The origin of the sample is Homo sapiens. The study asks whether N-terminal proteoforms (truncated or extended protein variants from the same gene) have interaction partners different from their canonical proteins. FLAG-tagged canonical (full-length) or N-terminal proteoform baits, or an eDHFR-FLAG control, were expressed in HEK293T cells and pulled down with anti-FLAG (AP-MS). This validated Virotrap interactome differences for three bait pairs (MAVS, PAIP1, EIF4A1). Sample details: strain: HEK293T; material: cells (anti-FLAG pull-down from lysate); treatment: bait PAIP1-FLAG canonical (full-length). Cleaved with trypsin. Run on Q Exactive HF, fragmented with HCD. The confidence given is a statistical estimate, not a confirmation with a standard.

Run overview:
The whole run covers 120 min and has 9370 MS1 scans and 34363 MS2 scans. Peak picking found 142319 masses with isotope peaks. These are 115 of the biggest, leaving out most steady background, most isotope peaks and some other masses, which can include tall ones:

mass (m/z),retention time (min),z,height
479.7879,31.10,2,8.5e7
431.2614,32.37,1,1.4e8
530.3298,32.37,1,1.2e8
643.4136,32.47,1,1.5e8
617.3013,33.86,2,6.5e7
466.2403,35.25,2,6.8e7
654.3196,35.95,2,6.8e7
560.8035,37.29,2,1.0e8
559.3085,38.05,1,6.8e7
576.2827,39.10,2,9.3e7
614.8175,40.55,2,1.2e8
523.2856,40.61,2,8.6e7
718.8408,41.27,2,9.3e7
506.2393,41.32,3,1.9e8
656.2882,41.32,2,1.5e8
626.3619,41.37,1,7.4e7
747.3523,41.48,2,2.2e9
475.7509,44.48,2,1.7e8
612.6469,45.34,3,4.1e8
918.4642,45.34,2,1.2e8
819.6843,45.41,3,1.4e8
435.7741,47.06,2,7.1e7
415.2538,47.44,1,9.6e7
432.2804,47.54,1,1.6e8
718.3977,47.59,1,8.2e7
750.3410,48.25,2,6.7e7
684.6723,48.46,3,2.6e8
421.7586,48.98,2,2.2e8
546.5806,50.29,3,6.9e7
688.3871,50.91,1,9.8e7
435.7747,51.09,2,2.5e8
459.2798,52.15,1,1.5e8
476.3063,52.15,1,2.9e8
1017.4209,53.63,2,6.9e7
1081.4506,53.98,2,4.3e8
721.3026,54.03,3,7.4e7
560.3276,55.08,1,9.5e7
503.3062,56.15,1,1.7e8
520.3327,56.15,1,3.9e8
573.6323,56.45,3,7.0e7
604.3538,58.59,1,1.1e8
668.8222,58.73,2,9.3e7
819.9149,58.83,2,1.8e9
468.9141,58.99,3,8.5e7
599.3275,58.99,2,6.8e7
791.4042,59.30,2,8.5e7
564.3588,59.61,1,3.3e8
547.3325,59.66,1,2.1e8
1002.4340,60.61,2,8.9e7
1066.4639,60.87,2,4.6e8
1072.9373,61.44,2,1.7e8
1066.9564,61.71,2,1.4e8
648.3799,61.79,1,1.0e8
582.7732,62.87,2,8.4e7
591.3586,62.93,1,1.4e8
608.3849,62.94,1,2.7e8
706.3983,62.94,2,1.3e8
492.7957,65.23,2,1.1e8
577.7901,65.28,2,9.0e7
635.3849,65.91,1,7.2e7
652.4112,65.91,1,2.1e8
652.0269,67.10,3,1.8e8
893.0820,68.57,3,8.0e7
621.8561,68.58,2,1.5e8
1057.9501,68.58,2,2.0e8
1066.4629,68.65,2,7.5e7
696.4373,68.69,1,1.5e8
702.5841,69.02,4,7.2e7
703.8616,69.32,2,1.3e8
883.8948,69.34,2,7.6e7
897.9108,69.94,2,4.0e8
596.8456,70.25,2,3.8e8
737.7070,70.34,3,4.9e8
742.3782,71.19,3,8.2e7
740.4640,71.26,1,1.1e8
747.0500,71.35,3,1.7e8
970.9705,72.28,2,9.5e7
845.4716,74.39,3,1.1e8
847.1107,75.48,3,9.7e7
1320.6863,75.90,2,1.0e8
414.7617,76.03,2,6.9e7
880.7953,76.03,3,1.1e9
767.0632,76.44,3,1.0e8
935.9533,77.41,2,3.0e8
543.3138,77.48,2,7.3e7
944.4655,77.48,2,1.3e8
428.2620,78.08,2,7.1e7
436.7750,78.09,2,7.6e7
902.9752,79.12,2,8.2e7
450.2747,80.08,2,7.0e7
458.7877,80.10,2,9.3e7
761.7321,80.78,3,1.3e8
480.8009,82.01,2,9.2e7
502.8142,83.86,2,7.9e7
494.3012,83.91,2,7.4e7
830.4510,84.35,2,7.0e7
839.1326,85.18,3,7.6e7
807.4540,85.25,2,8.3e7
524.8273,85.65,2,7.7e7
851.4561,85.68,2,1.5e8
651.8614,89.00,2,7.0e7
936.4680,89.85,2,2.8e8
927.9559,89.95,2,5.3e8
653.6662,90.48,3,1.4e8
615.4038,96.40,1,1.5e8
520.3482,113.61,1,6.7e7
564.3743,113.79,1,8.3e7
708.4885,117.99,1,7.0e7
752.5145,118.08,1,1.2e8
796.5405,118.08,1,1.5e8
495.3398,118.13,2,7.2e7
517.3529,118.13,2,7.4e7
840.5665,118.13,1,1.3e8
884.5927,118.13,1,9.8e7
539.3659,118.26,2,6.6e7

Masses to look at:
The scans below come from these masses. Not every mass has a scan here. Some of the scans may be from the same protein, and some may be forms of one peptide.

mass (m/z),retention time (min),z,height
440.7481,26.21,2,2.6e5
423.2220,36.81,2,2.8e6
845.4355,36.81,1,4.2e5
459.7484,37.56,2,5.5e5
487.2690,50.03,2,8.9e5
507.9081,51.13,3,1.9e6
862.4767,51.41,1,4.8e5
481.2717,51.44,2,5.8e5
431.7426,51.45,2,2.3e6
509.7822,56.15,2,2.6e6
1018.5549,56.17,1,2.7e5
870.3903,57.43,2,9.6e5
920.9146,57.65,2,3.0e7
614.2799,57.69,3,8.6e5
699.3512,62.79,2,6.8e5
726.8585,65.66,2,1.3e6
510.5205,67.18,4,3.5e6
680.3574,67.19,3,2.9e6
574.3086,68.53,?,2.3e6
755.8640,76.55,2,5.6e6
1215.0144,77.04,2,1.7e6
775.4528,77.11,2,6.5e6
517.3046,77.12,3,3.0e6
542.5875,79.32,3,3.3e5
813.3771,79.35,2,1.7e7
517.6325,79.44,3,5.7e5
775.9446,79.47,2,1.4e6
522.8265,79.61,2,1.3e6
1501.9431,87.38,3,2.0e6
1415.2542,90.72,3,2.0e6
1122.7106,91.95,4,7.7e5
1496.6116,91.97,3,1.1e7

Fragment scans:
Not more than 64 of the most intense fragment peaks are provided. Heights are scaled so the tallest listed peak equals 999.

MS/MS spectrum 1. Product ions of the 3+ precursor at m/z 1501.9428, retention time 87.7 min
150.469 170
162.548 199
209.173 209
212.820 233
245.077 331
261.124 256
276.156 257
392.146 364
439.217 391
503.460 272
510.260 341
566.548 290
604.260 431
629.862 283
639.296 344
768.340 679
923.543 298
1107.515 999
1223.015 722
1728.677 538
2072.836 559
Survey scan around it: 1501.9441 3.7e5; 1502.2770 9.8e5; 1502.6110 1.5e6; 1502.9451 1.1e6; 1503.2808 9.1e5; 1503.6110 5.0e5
Explained peaks: b(2) = 245.077 | PY internal = 261.124 | y(2) = 276.156 | b(3) = 392.146 | y(3) = 439.217 | y(4) = 510.260 | PYLDD internal = 604.260 | y(5) = 639.296 | y(6) = 768.340 | y(9) = 1107.515 | y(20)(2+) = 1223.015 | y(14) = 1728.677
Putative peptide: EDFFPDYEENGTDLSGAGDPYLDDIDDEM[Oxidation]DPEIEEAYEK
Est. probability: 0.90
Source protein: Polyadenylate-binding protein-interacting protein 1 (PAIP1, Q9H074)

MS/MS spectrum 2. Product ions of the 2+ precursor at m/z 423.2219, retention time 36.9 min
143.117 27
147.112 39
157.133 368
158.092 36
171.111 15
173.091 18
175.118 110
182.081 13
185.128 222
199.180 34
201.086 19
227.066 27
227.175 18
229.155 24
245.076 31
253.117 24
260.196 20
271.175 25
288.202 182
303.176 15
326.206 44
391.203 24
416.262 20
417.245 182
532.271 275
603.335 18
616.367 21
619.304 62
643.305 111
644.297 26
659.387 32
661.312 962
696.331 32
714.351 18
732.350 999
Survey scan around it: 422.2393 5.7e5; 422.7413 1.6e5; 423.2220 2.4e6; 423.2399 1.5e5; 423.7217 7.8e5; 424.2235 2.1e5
Explained peaks: a(2) = 157.133 | y(1)-NH3 = 158.092 | AE-CO internal = 173.091 | y(1) = 175.118 | b(2) = 185.128 | AE internal = 201.086 | ED-H2O internal = 227.066 | ED internal = 245.076 | y(2)-NH3 = 271.175 | y(2) = 288.202 | y(3) = 417.245 | y(4) = 532.271 | y(5)-H2O = 643.305 | y(5) = 661.312 | y(6) = 732.350
Putative peptide: LAEDELR
Est. probability: 0.99
Source protein: ADP-ribosylation factor 1 (ARF1, P84077) (or a close relative)

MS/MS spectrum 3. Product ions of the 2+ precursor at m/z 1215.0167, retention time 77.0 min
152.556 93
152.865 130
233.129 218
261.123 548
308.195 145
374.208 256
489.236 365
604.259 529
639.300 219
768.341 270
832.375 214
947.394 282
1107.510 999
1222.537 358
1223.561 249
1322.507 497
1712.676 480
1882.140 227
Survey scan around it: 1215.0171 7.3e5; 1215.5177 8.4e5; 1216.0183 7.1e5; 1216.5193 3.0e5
Compared with scan 1, this peptide measures about 2074.79 Da lighter. Recurring here: scan 1's y(5), y(6) and y(9).
Explained peaks: a(2) = 233.129 | b(2) = 261.123 | b(3) = 374.208 | b(4) = 489.236 | b(5) = 604.259 | y(5) = 639.300 | y(6) = 768.341 | b(7) = 832.375 | b(8) = 947.394 | y(9) = 1107.510 | y(10) = 1222.537 | b(11) = 1322.507 | y(14) = 1712.676
Putative peptide: PYLDDIDDEMDPEIEEAYEK
Est. probability: 0.99
Source protein: Polyadenylate-binding protein-interacting protein 1 (PAIP1, Q9H074)

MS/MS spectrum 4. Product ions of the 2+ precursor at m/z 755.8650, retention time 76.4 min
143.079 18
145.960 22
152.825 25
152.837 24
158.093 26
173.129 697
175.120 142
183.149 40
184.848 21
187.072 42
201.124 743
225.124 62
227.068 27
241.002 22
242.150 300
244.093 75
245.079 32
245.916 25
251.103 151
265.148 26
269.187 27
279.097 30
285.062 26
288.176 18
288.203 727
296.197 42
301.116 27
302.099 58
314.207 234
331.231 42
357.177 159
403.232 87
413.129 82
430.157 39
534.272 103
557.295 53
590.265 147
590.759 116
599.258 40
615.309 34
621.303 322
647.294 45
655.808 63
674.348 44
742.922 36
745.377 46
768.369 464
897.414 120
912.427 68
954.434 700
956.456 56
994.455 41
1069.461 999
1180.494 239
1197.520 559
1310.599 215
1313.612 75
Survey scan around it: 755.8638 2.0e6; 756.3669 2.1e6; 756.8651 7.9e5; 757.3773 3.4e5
Explained peaks: y(1)-NH3 = 158.093 | a(2) = 173.129 | y(1) = 175.120 | GE internal = 187.072 | b(2) = 201.124 | LQ internal = 242.150 | QD internal = 244.093 | y(2) = 288.203 | b(3)-H2O = 296.197 | QDG internal = 301.116 | DGE internal = 302.099 | b(3) = 314.207 | LQD internal = 357.177 | y(3) = 403.232 | QDGE internal = 430.157 | y(4) = 534.272 | b(5) = 557.295 | y(10)-H2O(2+) = 590.265 | y(10)-NH3(2+) = 590.759 | y(10)(2+) = 599.258 | y(5) = 621.303 | y(11)-NH3(2+) = 647.294 | y(11)(2+) = 655.808 | y(6) = 768.369 | y(7) = 897.414 | y(8) = 954.434 | y(9) = 1069.461 | y(10)-NH3 = 1180.494 | y(10) = 1197.520 | y(11) = 1310.599
Putative peptide: SLLQDGEFSMDLR
Est. probability: 0.99
Source protein: Profilin-1 (PFN1, P07737)

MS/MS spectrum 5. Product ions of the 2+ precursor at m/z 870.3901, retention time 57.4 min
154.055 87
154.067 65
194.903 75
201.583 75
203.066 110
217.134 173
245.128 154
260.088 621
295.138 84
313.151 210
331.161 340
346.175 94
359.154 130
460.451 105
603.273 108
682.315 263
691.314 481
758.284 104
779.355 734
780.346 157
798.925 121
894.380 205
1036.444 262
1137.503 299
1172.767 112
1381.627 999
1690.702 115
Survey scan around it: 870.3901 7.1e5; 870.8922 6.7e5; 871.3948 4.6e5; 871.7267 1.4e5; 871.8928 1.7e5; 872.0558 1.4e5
Explained peaks: b(2) = 203.066 | PF-CO internal = 217.134 | PF internal = 245.128 | b(3) = 260.088 | a(4) = 331.161 | PFT internal = 346.175 | b(4) = 359.154 | b(6) = 603.273 | y(12)(2+) = 691.314 | y(6) = 779.355 | y(7) = 894.380 | y(9) = 1036.444 | y(10) = 1137.503 | y(12) = 1381.627
Putative peptide: SDGVPFTAADPDYQEK
Est. probability: 0.99
Source protein: Polyadenylate-binding protein-interacting protein 1 (PAIP1, Q9H074)

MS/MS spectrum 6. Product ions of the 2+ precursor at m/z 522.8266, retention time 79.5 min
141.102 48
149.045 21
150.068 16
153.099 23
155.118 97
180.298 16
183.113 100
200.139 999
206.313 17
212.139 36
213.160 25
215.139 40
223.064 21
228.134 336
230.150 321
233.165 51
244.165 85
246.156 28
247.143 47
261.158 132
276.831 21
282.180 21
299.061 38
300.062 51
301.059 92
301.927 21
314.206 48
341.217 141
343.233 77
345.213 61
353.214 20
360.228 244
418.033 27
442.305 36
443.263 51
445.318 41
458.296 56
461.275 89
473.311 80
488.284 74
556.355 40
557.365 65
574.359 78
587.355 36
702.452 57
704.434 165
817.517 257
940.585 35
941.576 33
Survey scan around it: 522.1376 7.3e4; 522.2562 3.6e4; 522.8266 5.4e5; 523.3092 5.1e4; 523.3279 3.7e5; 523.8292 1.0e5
Explained peaks: a(2) = 200.139 | TK-H2O internal = 212.139 | VI internal = 213.160 | IT internal = 215.139 | b(2) = 228.134 | TK internal = 230.150 | LF-CO internal = 233.165 | y(2) = 244.165 | FV internal = 247.143 | LF internal = 261.158 | VIT internal = 314.206 | b(3) = 341.217 | ITK internal = 343.233 | y(3) = 345.213 | LFV internal = 360.228 | VITK internal = 442.305 | y(4) = 458.296 | FVIT internal = 461.275 | ILFV internal = 473.311 | b(4) = 488.284 | y(5) = 557.365 | b(5) = 587.355 | y(6) = 704.434 | y(7) = 817.517
Putative peptide: NILFVITKP
Est. probability: 0.99
Source protein: Nascent polypeptide-associated complex subunit alpha (NACA, Q13765) (or a close relative)

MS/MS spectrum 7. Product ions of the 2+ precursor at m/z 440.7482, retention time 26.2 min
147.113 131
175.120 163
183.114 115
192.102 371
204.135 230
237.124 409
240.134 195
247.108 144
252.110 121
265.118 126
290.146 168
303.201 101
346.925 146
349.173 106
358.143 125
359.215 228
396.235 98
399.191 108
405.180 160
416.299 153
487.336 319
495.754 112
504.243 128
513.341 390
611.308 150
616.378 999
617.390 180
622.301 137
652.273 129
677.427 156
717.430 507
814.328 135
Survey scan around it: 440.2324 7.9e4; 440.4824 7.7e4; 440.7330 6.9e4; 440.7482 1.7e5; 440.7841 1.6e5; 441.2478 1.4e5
Explained peaks: y(1) = 175.120 | a(2) = 237.124 | b(2)-H2O = 247.108 | b(2) = 265.118 | y(6)(2+) = 359.215 | y(3) = 416.299 | y(4) = 487.336 | y(5) = 616.378 | y(6) = 717.430
Putative peptide: YTEAIKR
Est. probability: 0.99
Source protein: Stress-induced-phosphoprotein 1 (STIP1, P31948)

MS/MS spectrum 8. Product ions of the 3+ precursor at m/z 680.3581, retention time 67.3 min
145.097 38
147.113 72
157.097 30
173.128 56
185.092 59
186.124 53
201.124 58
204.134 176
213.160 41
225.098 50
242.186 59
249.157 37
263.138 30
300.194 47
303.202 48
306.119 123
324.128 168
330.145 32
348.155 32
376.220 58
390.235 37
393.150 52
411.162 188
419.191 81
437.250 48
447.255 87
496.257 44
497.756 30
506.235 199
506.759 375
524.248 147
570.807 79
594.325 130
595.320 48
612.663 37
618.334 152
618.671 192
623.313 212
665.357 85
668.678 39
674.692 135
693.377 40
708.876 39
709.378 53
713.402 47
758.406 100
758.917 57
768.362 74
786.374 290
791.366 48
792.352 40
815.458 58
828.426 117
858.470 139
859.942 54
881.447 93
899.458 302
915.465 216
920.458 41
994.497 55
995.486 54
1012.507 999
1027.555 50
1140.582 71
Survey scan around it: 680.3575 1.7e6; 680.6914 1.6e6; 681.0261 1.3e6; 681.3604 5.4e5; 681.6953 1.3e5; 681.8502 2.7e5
Explained peaks: y(1) = 147.113 | VG internal = 157.097 | SI-CO internal = 173.128 | PS internal = 185.092 | y(2)-H2O = 186.124 | SI internal = 201.124 | y(2) = 204.134 | IV internal = 213.160 | HS internal = 225.098 | LK internal = 242.186 | VY internal = 263.138 | SIV internal = 300.194 | y(3) = 303.202 | b(3)-H2O = 306.119 | b(3) = 324.128 | PSY-H2O internal = 330.145 | PSY internal = 348.155 | IVY internal = 376.220 | y(4) = 390.235 | b(4)-H2O = 393.150 | b(4) = 411.162 | PSYA internal = 419.191 | HSIV internal = 437.250 | y(5) = 447.255 | y(10)-H2O(2+) = 497.756 | b(5)-H2O = 506.235 | y(10)(2+) = 506.759 | b(5) = 524.248 | y(11)(2+) = 570.807 | y(6) = 594.325 | a(6) = 595.320 | y(12)-H2O(2+) = 618.334 | b(6) = 623.313 | y(7) = 665.357 | parent-NH3(3+) = 674.692 | y(13)(2+) = 708.876 | y(13)(2+)+i = 709.378 | y(14)(2+) = 758.406 | b(7)-H2O = 768.362 | b(7) = 786.374 | y(8) = 828.426 | y(16)(2+) = 858.470 | b(16)-H2O(2+) = 859.942 | b(8)-H2O = 881.447 | b(8) = 899.458 | y(9) = 915.465 | y(10)-H2O = 994.497 | y(10)-NH3 = 995.486 | y(10) = 1012.507 | b(9) = 1027.555
Putative peptide: GEHSIVYLKPSYAFGSVGK
Est. probability: 0.99
Source protein: Peptidyl-prolyl cis-trans isomerase FKBP4 (FKBP4, Q02790)

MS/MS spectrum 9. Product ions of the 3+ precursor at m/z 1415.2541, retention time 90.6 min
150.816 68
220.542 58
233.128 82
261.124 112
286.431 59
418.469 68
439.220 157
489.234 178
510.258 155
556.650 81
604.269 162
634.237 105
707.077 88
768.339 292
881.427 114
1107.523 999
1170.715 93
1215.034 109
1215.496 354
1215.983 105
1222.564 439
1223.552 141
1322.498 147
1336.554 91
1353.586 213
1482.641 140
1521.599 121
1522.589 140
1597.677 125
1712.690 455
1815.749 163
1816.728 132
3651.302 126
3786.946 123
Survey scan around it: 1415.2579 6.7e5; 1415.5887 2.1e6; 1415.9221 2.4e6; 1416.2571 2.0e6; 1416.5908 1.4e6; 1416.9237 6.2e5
Against scan 3, this peptide measures about 1814.72 Da heavier. Shared peaks include scan 3's y(6), y(9), y(10) and y(14).
Explained peaks: PY-CO internal = 233.128 | PY internal = 261.124 | y(3) = 439.220 | DPYL internal = 489.234 | y(4) = 510.258 | PDYEE internal = 634.237 | y(6) = 768.339 | y(7) = 881.427 | y(9) = 1107.523 | y(20)(2+) = 1215.034 | y(10) = 1222.564 | y(23)(2+) = 1336.554 | y(11) = 1353.586 | y(12) = 1482.641 | y(13) = 1597.677 | y(14) = 1712.690 | b(17) = 1815.749
Putative peptide: FFPDYEENGTDLSGAGDPYLDDIDDEMDPEIEEAYEK
Est. probability: 0.90
Source protein: Polyadenylate-binding protein-interacting protein 1 (PAIP1, Q9H074)

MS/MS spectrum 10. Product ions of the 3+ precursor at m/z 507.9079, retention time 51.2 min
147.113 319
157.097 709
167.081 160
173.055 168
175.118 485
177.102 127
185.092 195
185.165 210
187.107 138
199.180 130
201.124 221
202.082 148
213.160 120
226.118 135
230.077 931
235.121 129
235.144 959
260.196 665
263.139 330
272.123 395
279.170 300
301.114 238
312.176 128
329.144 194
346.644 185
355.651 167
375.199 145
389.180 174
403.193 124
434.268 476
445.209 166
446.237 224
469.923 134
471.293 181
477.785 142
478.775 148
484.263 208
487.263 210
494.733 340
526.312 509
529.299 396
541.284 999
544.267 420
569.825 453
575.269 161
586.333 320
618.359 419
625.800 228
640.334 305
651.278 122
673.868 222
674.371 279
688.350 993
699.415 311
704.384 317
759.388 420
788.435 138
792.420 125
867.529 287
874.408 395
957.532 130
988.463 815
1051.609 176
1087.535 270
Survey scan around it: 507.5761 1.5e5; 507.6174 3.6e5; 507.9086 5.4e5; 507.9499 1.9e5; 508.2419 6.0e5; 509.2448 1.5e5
Explained peaks: b(2) = 173.055 | y(1) = 175.118 | b(3) = 272.123 | NDA internal = 301.114 | y(2) = 312.176 | VND internal = 329.144 | y(4) = 484.263 | y(9)(2+) = 494.733 | y(5) = 541.284 | y(10)(2+) = 544.267 | y(11)(2+) = 625.800 | y(6) = 688.350 | y(7) = 759.388 | y(8) = 874.408 | y(9) = 988.463 | y(10) = 1087.535
Putative peptide: GDVYVNDAFGTAHR
Est. probability: 0.99
Source protein: Phosphoglycerate kinase 1 (PGK1, P00558) (or a close relative)

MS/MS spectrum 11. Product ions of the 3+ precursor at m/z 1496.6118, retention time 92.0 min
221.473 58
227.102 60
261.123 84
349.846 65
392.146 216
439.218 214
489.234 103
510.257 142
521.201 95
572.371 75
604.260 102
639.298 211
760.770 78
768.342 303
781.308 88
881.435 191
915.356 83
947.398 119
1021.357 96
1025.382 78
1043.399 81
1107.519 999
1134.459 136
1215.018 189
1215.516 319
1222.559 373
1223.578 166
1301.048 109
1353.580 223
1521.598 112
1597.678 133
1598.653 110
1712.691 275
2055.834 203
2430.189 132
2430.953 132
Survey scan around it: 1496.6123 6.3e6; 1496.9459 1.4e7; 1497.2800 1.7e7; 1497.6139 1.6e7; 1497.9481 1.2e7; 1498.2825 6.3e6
Against scan 1, this peptide measures about 15.99 Da lighter. The peaks in common include scan 1's b(3), y(3), y(4), y(5), y(6) and y(9). Moved by the same mass, divided by the ion's charge: scan 1's y(14) to 1712.691, y(20)(2+) to 1215.018.
Explained peaks: PE internal = 227.102 | PY internal = 261.123 | b(3) = 392.146 | y(3) = 439.218 | DPYL internal = 489.234 | y(4) = 510.257 | b(4)-H2O = 521.201 | PYLDD internal = 604.260 | y(5) = 639.298 | y(6) = 768.342 | y(7) = 881.435 | b(8)-H2O = 1025.382 | b(8) = 1043.399 | y(9) = 1107.519 | y(20)(2+) = 1215.018 | y(20)(2+)+i = 1215.516 | y(10) = 1222.559 | y(22)(2+) = 1301.048 | y(11) = 1353.580 | y(13) = 1597.678 | y(14) = 1712.691 | y(17) = 2055.834
Putative peptide: EDFFPDYEENGTDLSGAGDPYLDDIDDEMDPEIEEAYEK
Est. probability: 0.90
Source protein: Polyadenylate-binding protein-interacting protein 1 (PAIP1, Q9H074)

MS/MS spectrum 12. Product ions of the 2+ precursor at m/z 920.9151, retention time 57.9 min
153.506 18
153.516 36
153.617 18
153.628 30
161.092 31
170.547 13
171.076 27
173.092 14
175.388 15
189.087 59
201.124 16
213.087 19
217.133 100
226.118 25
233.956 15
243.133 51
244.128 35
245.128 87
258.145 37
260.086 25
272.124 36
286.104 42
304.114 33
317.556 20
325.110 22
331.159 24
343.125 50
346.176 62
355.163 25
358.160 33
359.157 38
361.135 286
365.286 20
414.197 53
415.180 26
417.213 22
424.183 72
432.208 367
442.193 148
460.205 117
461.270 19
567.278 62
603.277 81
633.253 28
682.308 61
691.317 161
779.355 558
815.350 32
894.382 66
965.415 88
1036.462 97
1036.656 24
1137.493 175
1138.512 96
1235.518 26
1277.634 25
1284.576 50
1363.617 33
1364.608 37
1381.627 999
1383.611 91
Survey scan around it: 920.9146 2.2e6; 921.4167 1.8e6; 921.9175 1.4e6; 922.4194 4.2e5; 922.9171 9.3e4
Against scan 5, the neutral mass is about 101.05 Da heavier. Recurring here: scan 5's y(6), y(7), y(9), y(10), y(12) and y(12)(2+). Shifted by that mass: scan 5's b(2) to 304.114 (b(3) here), b(3) to 361.135 (b(4) here), b(4) to 460.205 (b(5) here).
Explained peaks: a(2) = 161.092 | b(2)-H2O = 171.076 | TA internal = 173.092 | b(2) = 189.087 | DP internal = 213.087 | PF-CO internal = 217.133 | TAA-H2O internal = 226.118 | TAA internal = 244.128 | PF internal = 245.128 | y(2)-H2O = 258.145 | SDG internal = 260.086 | DGV internal = 272.124 | b(3)-H2O = 286.104 | b(3) = 304.114 | b(4)-H2O = 343.125 | PFT internal = 346.176 | AADP internal = 355.163 | SDGV internal = 359.157 | b(4) = 361.135 | PFTA internal = 417.213 | a(5) = 432.208 | b(5)-H2O = 442.193 | b(5) = 460.205 | y(4) = 567.278 | PFTAAD internal = 603.277 | PDYQE internal = 633.253 | y(5) = 682.308 | y(12)(2+) = 691.317 | y(6) = 779.355 | y(7) = 894.382 | y(8) = 965.415 | y(9) = 1036.462 | y(10) = 1137.493 | y(11) = 1284.576 | y(12)-H2O = 1363.617 | y(12)-NH3 = 1364.608 | y(12) = 1381.627
Putative peptide: TSDGVPFTAADPDYQEK
Est. probability: 0.99
Source protein: Polyadenylate-binding protein-interacting protein 1 (PAIP1, Q9H074)

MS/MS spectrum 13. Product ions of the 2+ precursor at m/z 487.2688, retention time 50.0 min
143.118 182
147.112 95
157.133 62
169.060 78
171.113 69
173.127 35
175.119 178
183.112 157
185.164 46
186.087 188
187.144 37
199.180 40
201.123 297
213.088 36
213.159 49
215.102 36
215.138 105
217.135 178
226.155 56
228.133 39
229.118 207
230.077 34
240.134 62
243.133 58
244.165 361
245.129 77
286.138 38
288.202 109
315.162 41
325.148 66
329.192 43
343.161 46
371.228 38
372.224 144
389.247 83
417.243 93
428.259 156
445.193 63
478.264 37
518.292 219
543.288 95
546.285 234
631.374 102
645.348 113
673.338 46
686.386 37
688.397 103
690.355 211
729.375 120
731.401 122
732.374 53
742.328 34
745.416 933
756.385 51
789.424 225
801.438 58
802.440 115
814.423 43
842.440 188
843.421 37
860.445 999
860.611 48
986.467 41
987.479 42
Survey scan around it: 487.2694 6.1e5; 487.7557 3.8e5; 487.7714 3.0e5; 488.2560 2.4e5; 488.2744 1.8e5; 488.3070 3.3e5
Explained peaks: GL-CO internal = 143.118 | GL internal = 171.113 | y(1) = 175.119 | TL-CO internal = 187.144 | a(2) = 201.123 | TL internal = 215.138 | GGL internal = 228.133 | b(2) = 229.118 | DGG internal = 230.077 | LE internal = 243.133 | b(3) = 286.138 | y(2) = 288.202 | b(4)-H2O = 325.148 | b(4) = 343.161 | y(3)-NH3 = 372.224 | y(3) = 389.247 | parent-H2O(2+) = 478.264 | y(4) = 518.292 | y(5) = 631.374 | y(6) = 688.397 | y(7) = 745.416 | y(8)-H2O = 842.440 | y(8)-NH3 = 843.421 | y(8) = 860.445
Putative peptide: IDGGLETLR
Est. probability: 0.99
Source protein: Electron transfer flavoprotein subunit beta (ETFB, P38117)

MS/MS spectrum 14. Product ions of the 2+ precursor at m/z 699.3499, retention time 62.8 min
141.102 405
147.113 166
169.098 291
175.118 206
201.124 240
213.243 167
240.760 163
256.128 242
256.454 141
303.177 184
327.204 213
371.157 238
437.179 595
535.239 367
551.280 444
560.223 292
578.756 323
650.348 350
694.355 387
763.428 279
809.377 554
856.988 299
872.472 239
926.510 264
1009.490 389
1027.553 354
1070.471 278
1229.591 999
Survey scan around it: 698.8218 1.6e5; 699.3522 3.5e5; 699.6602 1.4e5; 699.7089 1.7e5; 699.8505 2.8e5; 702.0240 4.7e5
Explained peaks: a(2) = 141.102 | y(1) = 147.113 | b(2) = 169.098 | y(2)-NH3 = 201.124 | b(3) = 256.128 | b(4) = 371.157 | y(5) = 551.280 | y(6) = 650.348 | y(7) = 763.428 | y(8) = 926.510 | y(9) = 1027.553 | y(11) = 1229.591
Putative peptide: PASDTYIVFGEAK
Est. probability: 0.99
Source protein: Nascent polypeptide-associated complex subunit alpha (NACA, Q13765)

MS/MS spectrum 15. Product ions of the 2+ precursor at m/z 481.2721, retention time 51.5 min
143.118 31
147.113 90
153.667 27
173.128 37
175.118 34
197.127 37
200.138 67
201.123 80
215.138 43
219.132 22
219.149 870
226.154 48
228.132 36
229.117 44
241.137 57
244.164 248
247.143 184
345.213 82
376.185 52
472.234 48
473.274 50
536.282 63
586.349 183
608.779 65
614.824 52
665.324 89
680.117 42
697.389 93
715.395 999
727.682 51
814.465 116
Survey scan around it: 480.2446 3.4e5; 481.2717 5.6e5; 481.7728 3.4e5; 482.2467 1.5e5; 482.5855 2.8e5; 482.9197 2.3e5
Explained peaks: y(1) = 147.113 | VE-CO internal = 201.123 | a(2) = 219.149 | y(2)-H2O = 226.154 | y(4)-H2O(2+) = 228.132 | VE internal = 229.117 | y(2) = 244.164 | b(2) = 247.143 | y(3) = 345.213 | b(3) = 376.185 | y(4) = 473.274 | y(5) = 586.349 | y(6)-H2O = 697.389 | y(6) = 715.395 | y(7) = 814.465
Putative peptide: FVEIQTPK
Est. probability: 0.99
Source protein: Aspartate--tRNA ligase, cytoplasmic (DARS1, P14868)

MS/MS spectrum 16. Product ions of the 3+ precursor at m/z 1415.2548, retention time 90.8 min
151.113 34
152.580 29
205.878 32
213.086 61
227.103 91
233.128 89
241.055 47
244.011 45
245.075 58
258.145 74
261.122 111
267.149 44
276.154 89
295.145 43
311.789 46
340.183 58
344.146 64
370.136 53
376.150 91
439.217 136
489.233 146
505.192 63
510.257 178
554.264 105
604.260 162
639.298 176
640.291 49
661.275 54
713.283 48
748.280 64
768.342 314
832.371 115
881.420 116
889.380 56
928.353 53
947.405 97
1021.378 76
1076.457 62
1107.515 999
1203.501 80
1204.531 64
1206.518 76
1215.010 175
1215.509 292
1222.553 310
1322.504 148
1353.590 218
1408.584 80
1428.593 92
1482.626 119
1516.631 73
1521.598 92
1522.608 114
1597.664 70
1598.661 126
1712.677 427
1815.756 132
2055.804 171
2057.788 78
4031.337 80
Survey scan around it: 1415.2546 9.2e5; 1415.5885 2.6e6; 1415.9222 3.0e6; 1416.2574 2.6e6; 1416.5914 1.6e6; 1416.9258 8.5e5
Same precursor as scan 9 and at about the same time. The peaks in common include that scan's y(7), y(9), y(10), y(11), y(12), y(13), y(14) and y(20)(2+).
Explained peaks: PD internal = 213.086 | PE internal = 227.103 | PY-CO internal = 233.128 | DE internal = 245.075 | y(2)-H2O = 258.145 | PY internal = 261.122 | a(2) = 267.149 | y(2) = 276.154 | b(2) = 295.145 | LDD internal = 344.146 | PDY internal = 376.150 | y(3) = 439.217 | DPYL internal = 489.233 | PDYE internal = 505.192 | y(4) = 510.257 | y(9)(2+) = 554.264 | PYLDD internal = 604.260 | y(5) = 639.298 | PDYEEN internal = 748.280 | y(6) = 768.342 | y(7) = 881.420 | y(18)-NH3(2+) = 1076.457 | y(9) = 1107.515 | y(10)-H2O = 1204.531 | y(20)-NH3(2+) = 1206.518 | y(20)(2+) = 1215.010 | y(20)(2+)+i = 1215.509 | y(10) = 1222.553 | y(11) = 1353.590 | y(25)(2+) = 1408.584 | b(12) = 1428.593 | y(12) = 1482.626 | y(13) = 1597.664 | y(13)+i = 1598.661 | y(14) = 1712.677 | b(17) = 1815.756 | y(17) = 2055.804
Putative peptide: FFPDYEENGTDLSGAGDPYLDDIDDEMDPEIEEAYEK
Est. probability: 0.90
Source protein: Polyadenylate-binding protein-interacting protein 1 (PAIP1, Q9H074)

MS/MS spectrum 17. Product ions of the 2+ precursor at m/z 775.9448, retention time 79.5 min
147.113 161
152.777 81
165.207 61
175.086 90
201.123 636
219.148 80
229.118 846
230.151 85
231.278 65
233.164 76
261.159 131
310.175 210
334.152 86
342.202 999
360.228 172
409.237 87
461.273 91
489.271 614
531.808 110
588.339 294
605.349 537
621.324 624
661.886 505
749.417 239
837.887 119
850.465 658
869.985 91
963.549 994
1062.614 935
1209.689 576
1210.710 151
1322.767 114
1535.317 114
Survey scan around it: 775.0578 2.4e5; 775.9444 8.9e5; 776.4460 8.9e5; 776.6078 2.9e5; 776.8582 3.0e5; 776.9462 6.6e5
Explained peaks: y(1) = 147.113 | a(2) = 201.123 | b(2) = 229.118 | TK internal = 230.151 | LF-CO internal = 233.164 | LF internal = 261.159 | y(2) = 310.175 | b(3) = 342.202 | LFV internal = 360.228 | a(4) = 461.273 | b(4) = 489.271 | y(9)(2+) = 531.808 | b(5) = 588.339 | y(10)(2+) = 605.349 | y(5) = 621.324 | y(11)(2+) = 661.886 | y(6) = 749.417 | y(7) = 850.465 | y(8) = 963.549 | y(9) = 1062.614 | y(10) = 1209.689 | y(11) = 1322.767
Putative peptide: N[Deamidated]ILFVITKPDVYK
Est. probability: 0.98
Source protein: Nascent polypeptide-associated complex subunit alpha (NACA, Q13765) (or a close relative)

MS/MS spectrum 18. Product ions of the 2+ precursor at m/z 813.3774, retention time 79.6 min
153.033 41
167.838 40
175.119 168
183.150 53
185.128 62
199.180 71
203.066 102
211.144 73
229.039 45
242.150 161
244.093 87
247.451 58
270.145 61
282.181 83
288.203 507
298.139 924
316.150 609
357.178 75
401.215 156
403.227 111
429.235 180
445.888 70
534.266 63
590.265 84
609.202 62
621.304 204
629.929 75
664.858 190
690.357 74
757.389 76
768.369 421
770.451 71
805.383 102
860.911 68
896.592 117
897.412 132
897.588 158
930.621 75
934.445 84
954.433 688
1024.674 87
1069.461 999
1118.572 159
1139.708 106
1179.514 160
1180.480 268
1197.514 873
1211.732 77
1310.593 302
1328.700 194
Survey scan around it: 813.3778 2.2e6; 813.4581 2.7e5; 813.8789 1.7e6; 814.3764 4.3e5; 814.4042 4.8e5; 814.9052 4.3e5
Compared with scan 4, this peptide measures about 115.02 Da heavier. Recurring here: that scan's y(4), y(5), y(6), y(7), y(8), y(9), y(10) and y(11). Shifted by that mass: scan 4's b(2) to 316.150 (b(3) here), b(3) to 429.235 (b(4) here).
Explained peaks: y(1) = 175.119 | b(2) = 203.066 | LQ internal = 242.150 | QD internal = 244.093 | y(2) = 288.203 | b(3)-H2O = 298.139 | b(3) = 316.150 | LQD internal = 357.178 | y(3) = 403.227 | b(4) = 429.235 | y(4) = 534.266 | y(5) = 621.304 | y(6) = 768.369 | y(7) = 897.412 | y(8) = 954.433 | y(9) = 1069.461 | y(10)-H2O = 1179.514 | y(10) = 1197.514 | y(11) = 1310.593
Putative peptide: DSLLQDGEFSMDLR
Est. probability: 0.99
Source protein: Profilin-1 (PFN1, P07737)

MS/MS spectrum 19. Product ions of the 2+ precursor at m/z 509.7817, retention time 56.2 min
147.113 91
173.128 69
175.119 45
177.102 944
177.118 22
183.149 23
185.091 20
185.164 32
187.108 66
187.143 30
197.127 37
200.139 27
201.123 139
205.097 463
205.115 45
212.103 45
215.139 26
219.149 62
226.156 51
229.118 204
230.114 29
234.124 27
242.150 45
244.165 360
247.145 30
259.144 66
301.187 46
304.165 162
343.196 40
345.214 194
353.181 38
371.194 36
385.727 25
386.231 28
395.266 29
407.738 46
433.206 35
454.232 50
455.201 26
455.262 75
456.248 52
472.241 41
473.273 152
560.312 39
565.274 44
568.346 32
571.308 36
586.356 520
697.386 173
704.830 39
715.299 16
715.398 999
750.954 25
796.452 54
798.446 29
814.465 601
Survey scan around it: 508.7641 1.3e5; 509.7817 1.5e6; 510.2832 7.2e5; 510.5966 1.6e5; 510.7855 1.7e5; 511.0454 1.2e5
Relative to scan 15, the neutral mass is about 57.02 Da heavier. The peaks in common include that scan's y(1), y(2), y(3), y(4), y(5), y(6) and y(7). Moved by the same mass: scan 15's b(2) to 304.165 (b(3) here), b(3) to 433.206 (b(4) here).
Explained peaks: y(1) = 147.113 | a(2) = 177.102 | VE-CO internal = 201.123 | b(2) = 205.097 | QT-H2O internal = 212.103 | FV-CO internal = 219.149 | y(2)-H2O = 226.156 | VE internal = 229.118 | QT internal = 230.114 | IQ internal = 242.150 | y(2) = 244.165 | FV internal = 247.145 | b(3) = 304.165 | IQT internal = 343.196 | y(3) = 345.214 | EIQ-H2O internal = 353.181 | EIQ internal = 371.194 | y(7)(2+) = 407.738 | b(4) = 433.206 | y(4)-H2O = 455.262 | y(4)-NH3 = 456.248 | EIQT internal = 472.241 | y(4) = 473.273 | y(5)-H2O = 568.346 | y(5) = 586.356 | y(6)-H2O = 697.386 | y(6) = 715.398 | y(7)-H2O = 796.452 | y(7) = 814.465
Putative peptide: GFVEIQTPK
Est. probability: 0.99
Source protein: Aspartate--tRNA ligase, cytoplasmic (DARS1, P14868)

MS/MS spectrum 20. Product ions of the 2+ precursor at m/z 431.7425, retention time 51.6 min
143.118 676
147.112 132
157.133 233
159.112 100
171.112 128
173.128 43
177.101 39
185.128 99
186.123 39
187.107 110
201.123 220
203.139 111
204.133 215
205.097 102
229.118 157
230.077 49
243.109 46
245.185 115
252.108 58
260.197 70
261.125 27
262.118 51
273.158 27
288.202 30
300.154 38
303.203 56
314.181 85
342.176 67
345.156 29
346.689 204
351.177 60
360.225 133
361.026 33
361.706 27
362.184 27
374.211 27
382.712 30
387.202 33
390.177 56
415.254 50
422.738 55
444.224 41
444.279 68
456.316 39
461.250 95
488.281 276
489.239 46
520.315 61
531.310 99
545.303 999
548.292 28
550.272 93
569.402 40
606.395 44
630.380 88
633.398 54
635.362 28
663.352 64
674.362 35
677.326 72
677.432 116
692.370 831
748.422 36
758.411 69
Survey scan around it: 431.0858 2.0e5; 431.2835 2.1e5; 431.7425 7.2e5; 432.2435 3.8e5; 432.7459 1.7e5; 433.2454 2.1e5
Explained peaks: a(2) = 143.118 | y(1) = 147.112 | b(2) = 171.112 | FG-CO internal = 177.101 | y(2)-H2O = 186.123 | y(2)-NH3 = 187.107 | y(2) = 204.133 | FG internal = 205.097 | GGAG internal = 243.109 | FGG internal = 262.118 | y(7)(2+) = 273.158 | y(3) = 303.203 | y(8)(2+) = 346.689 | y(4) = 360.225 | parent-H2O(2+) = 422.738 | y(6) = 488.281 | y(7) = 545.303 | y(8) = 692.370
Putative peptide: GLFGGAGVGK
Est. probability: 0.99
Source protein: ATP synthase F(1) complex subunit beta, mitochondrial (ATP5F1B, P06576)

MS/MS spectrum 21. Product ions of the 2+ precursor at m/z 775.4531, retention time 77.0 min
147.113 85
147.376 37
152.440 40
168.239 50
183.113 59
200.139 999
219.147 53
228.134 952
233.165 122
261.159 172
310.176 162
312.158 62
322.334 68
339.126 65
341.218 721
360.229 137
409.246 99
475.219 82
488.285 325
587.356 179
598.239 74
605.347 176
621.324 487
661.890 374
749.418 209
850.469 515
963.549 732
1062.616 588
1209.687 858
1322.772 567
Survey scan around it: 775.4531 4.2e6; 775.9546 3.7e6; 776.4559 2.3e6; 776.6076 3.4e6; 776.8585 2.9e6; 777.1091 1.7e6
Relative to scan 17, the neutral mass is about 0.98 Da lighter. The peaks in common include scan 17's y(6), y(7), y(8), y(9), y(10), y(10)(2+), y(11) and y(11)(2+). Shifted by that mass: that scan's b(2) to 228.134, b(3) to 341.218, b(4) to 488.285, b(5) to 587.356.
Explained peaks: y(1) = 147.113 | a(2) = 200.139 | b(2) = 228.134 | LF-CO internal = 233.165 | LF internal = 261.159 | y(2) = 310.176 | b(3) = 341.218 | LFV internal = 360.229 | y(3) = 409.246 | PDVY internal = 475.219 | b(4) = 488.285 | b(5) = 587.356 | y(10)(2+) = 605.347 | y(5) = 621.324 | y(11)(2+) = 661.890 | y(6) = 749.418 | y(7) = 850.469 | y(8) = 963.549 | y(9) = 1062.616 | y(10) = 1209.687 | y(11) = 1322.772
Putative peptide: NILFVITKPDVYK
Est. probability: 0.99
Source protein: Nascent polypeptide-associated complex subunit alpha (NACA, Q13765) (or a close relative)

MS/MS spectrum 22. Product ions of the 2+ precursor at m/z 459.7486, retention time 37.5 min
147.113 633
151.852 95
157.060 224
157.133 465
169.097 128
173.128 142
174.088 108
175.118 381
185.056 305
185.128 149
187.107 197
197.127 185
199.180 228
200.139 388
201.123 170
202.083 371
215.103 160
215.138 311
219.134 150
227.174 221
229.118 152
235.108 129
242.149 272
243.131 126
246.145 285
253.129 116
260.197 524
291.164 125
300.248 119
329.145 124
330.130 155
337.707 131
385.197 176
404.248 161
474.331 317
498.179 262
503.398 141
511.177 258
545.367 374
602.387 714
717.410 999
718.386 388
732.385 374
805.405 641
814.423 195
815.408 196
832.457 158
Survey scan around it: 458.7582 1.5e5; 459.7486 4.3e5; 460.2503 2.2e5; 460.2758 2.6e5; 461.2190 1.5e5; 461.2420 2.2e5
Explained peaks: y(1) = 147.113 | a(2) = 174.088 | b(2)-NH3 = 185.056 | b(2) = 202.083 | y(2) = 260.197 | y(4) = 474.331 | y(5) = 545.367 | y(6) = 602.387 | y(7) = 717.410 | y(8)-NH3 = 814.423
Putative peptide: SNDGATILK
Est. probability: 0.99
Source protein: T-complex protein 1 subunit eta (CCT7, Q99832)

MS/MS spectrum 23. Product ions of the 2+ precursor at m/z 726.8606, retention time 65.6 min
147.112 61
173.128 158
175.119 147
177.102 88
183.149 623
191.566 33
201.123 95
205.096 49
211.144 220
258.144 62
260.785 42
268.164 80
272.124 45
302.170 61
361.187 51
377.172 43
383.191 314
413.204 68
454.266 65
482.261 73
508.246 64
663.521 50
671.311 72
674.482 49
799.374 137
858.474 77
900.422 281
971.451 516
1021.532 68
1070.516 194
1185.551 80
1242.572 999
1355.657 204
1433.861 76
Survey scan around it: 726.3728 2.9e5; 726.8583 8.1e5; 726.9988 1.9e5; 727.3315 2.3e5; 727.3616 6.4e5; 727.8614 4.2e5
Explained peaks: y(1) = 175.119 | a(2) = 183.149 | b(2) = 211.144 | b(3) = 268.164 | GDV internal = 272.124 | y(3) = 361.187 | b(4) = 383.191 | a(5) = 454.266 | b(5) = 482.261 | y(4) = 508.246 | y(5) = 671.311 | y(6) = 799.374 | y(7) = 900.422 | y(8) = 971.451 | y(9) = 1070.516 | y(10) = 1185.551 | y(11) = 1242.572 | y(12) = 1355.657
Putative peptide: PIGDVATQYFADR
Est. probability: 0.99
Source protein: T-complex protein 1 subunit eta (CCT7, Q99832)

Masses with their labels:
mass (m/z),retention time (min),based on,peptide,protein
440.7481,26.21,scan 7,YTEAIKR,STIP1
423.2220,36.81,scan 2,LAEDELR,ARF1 (or a close relative)
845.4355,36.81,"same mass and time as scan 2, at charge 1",LAEDELR,ARF1 (or a close relative)
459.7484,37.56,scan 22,SNDGATILK,CCT7
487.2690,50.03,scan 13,IDGGLETLR,ETFB
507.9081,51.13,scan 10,GDVYVNDAFGTAHR,PGK1 (or a close relative)
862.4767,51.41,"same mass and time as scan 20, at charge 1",GLFGGAGVGK,ATP5F1B
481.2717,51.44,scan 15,FVEIQTPK,DARS1
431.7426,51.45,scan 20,GLFGGAGVGK,ATP5F1B
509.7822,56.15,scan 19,GFVEIQTPK,DARS1
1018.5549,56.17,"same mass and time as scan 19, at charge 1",GFVEIQTPK,DARS1
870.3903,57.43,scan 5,SDGVPFTAADPDYQEK,PAIP1
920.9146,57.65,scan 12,TSDGVPFTAADPDYQEK,PAIP1
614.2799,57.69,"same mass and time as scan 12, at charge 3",TSDGVPFTAADPDYQEK,PAIP1
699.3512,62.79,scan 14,PASDTYIVFGEAK,NACA
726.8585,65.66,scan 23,PIGDVATQYFADR,CCT7
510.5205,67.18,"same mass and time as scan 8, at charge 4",GEHSIVYLKPSYAFGSVGK,FKBP4
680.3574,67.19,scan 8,GEHSIVYLKPSYAFGSVGK,FKBP4
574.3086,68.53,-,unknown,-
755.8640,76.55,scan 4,SLLQDGEFSMDLR,PFN1
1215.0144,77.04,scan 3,PYLDDIDDEMDPEIEEAYEK,PAIP1
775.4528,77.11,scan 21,NILFVITKPDVYK,NACA (or a close relative)
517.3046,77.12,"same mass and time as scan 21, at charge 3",NILFVITKPDVYK,NACA (or a close relative)
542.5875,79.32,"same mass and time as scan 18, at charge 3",DSLLQDGEFSMDLR,PFN1
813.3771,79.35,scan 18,DSLLQDGEFSMDLR,PFN1
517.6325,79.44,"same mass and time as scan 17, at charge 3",N[Deamidated]ILFVITKPDVYK,NACA (or a close relative)
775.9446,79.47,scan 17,N[Deamidated]ILFVITKPDVYK,NACA (or a close relative)
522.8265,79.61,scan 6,NILFVITKP,NACA (or a close relative)
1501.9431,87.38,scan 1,EDFFPDYEENGTDLSGAGDPYLDDIDDEM[Oxidation]DPEIEEAYEK,PAIP1
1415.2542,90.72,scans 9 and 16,FFPDYEENGTDLSGAGDPYLDDIDDEMDPEIEEAYEK,PAIP1
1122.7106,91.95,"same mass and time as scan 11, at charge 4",EDFFPDYEENGTDLSGAGDPYLDDIDDEMDPEIEEAYEK,PAIP1
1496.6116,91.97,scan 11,EDFFPDYEENGTDLSGAGDPYLDDIDDEMDPEIEEAYEK,PAIP1

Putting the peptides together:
- Scans 1, 3, 5, 9, 11, 12 and 16: 5 peptides of Polyadenylate-binding protein-interacting protein 1 (PAIP1, Q9H074). These scans cover residues 406-422 and 430-468 of its 479 residues.
- Scans 4 and 18: 2 peptides of Profilin-1 (PFN1, P07737). These scans cover residues 76-89 of its 140 residues.
- Scans 6, 14, 17 and 21: 3 peptides of Nascent polypeptide-associated complex subunit alpha (NACA, Q13765). These scans cover residues 101-113 and 115-127 of its 215 residues. 2 of the peptides could also come from a close relative.
- Scans 15 and 19: 2 peptides of Aspartate--tRNA ligase, cytoplasmic (DARS1, P14868). These scans cover residues 214-222 of its 501 residues.
- Scans 22 and 23: 2 peptides of T-complex protein 1 subunit eta (CCT7, Q99832). These scans cover residues 59-67 and 294-306 of its 543 residues.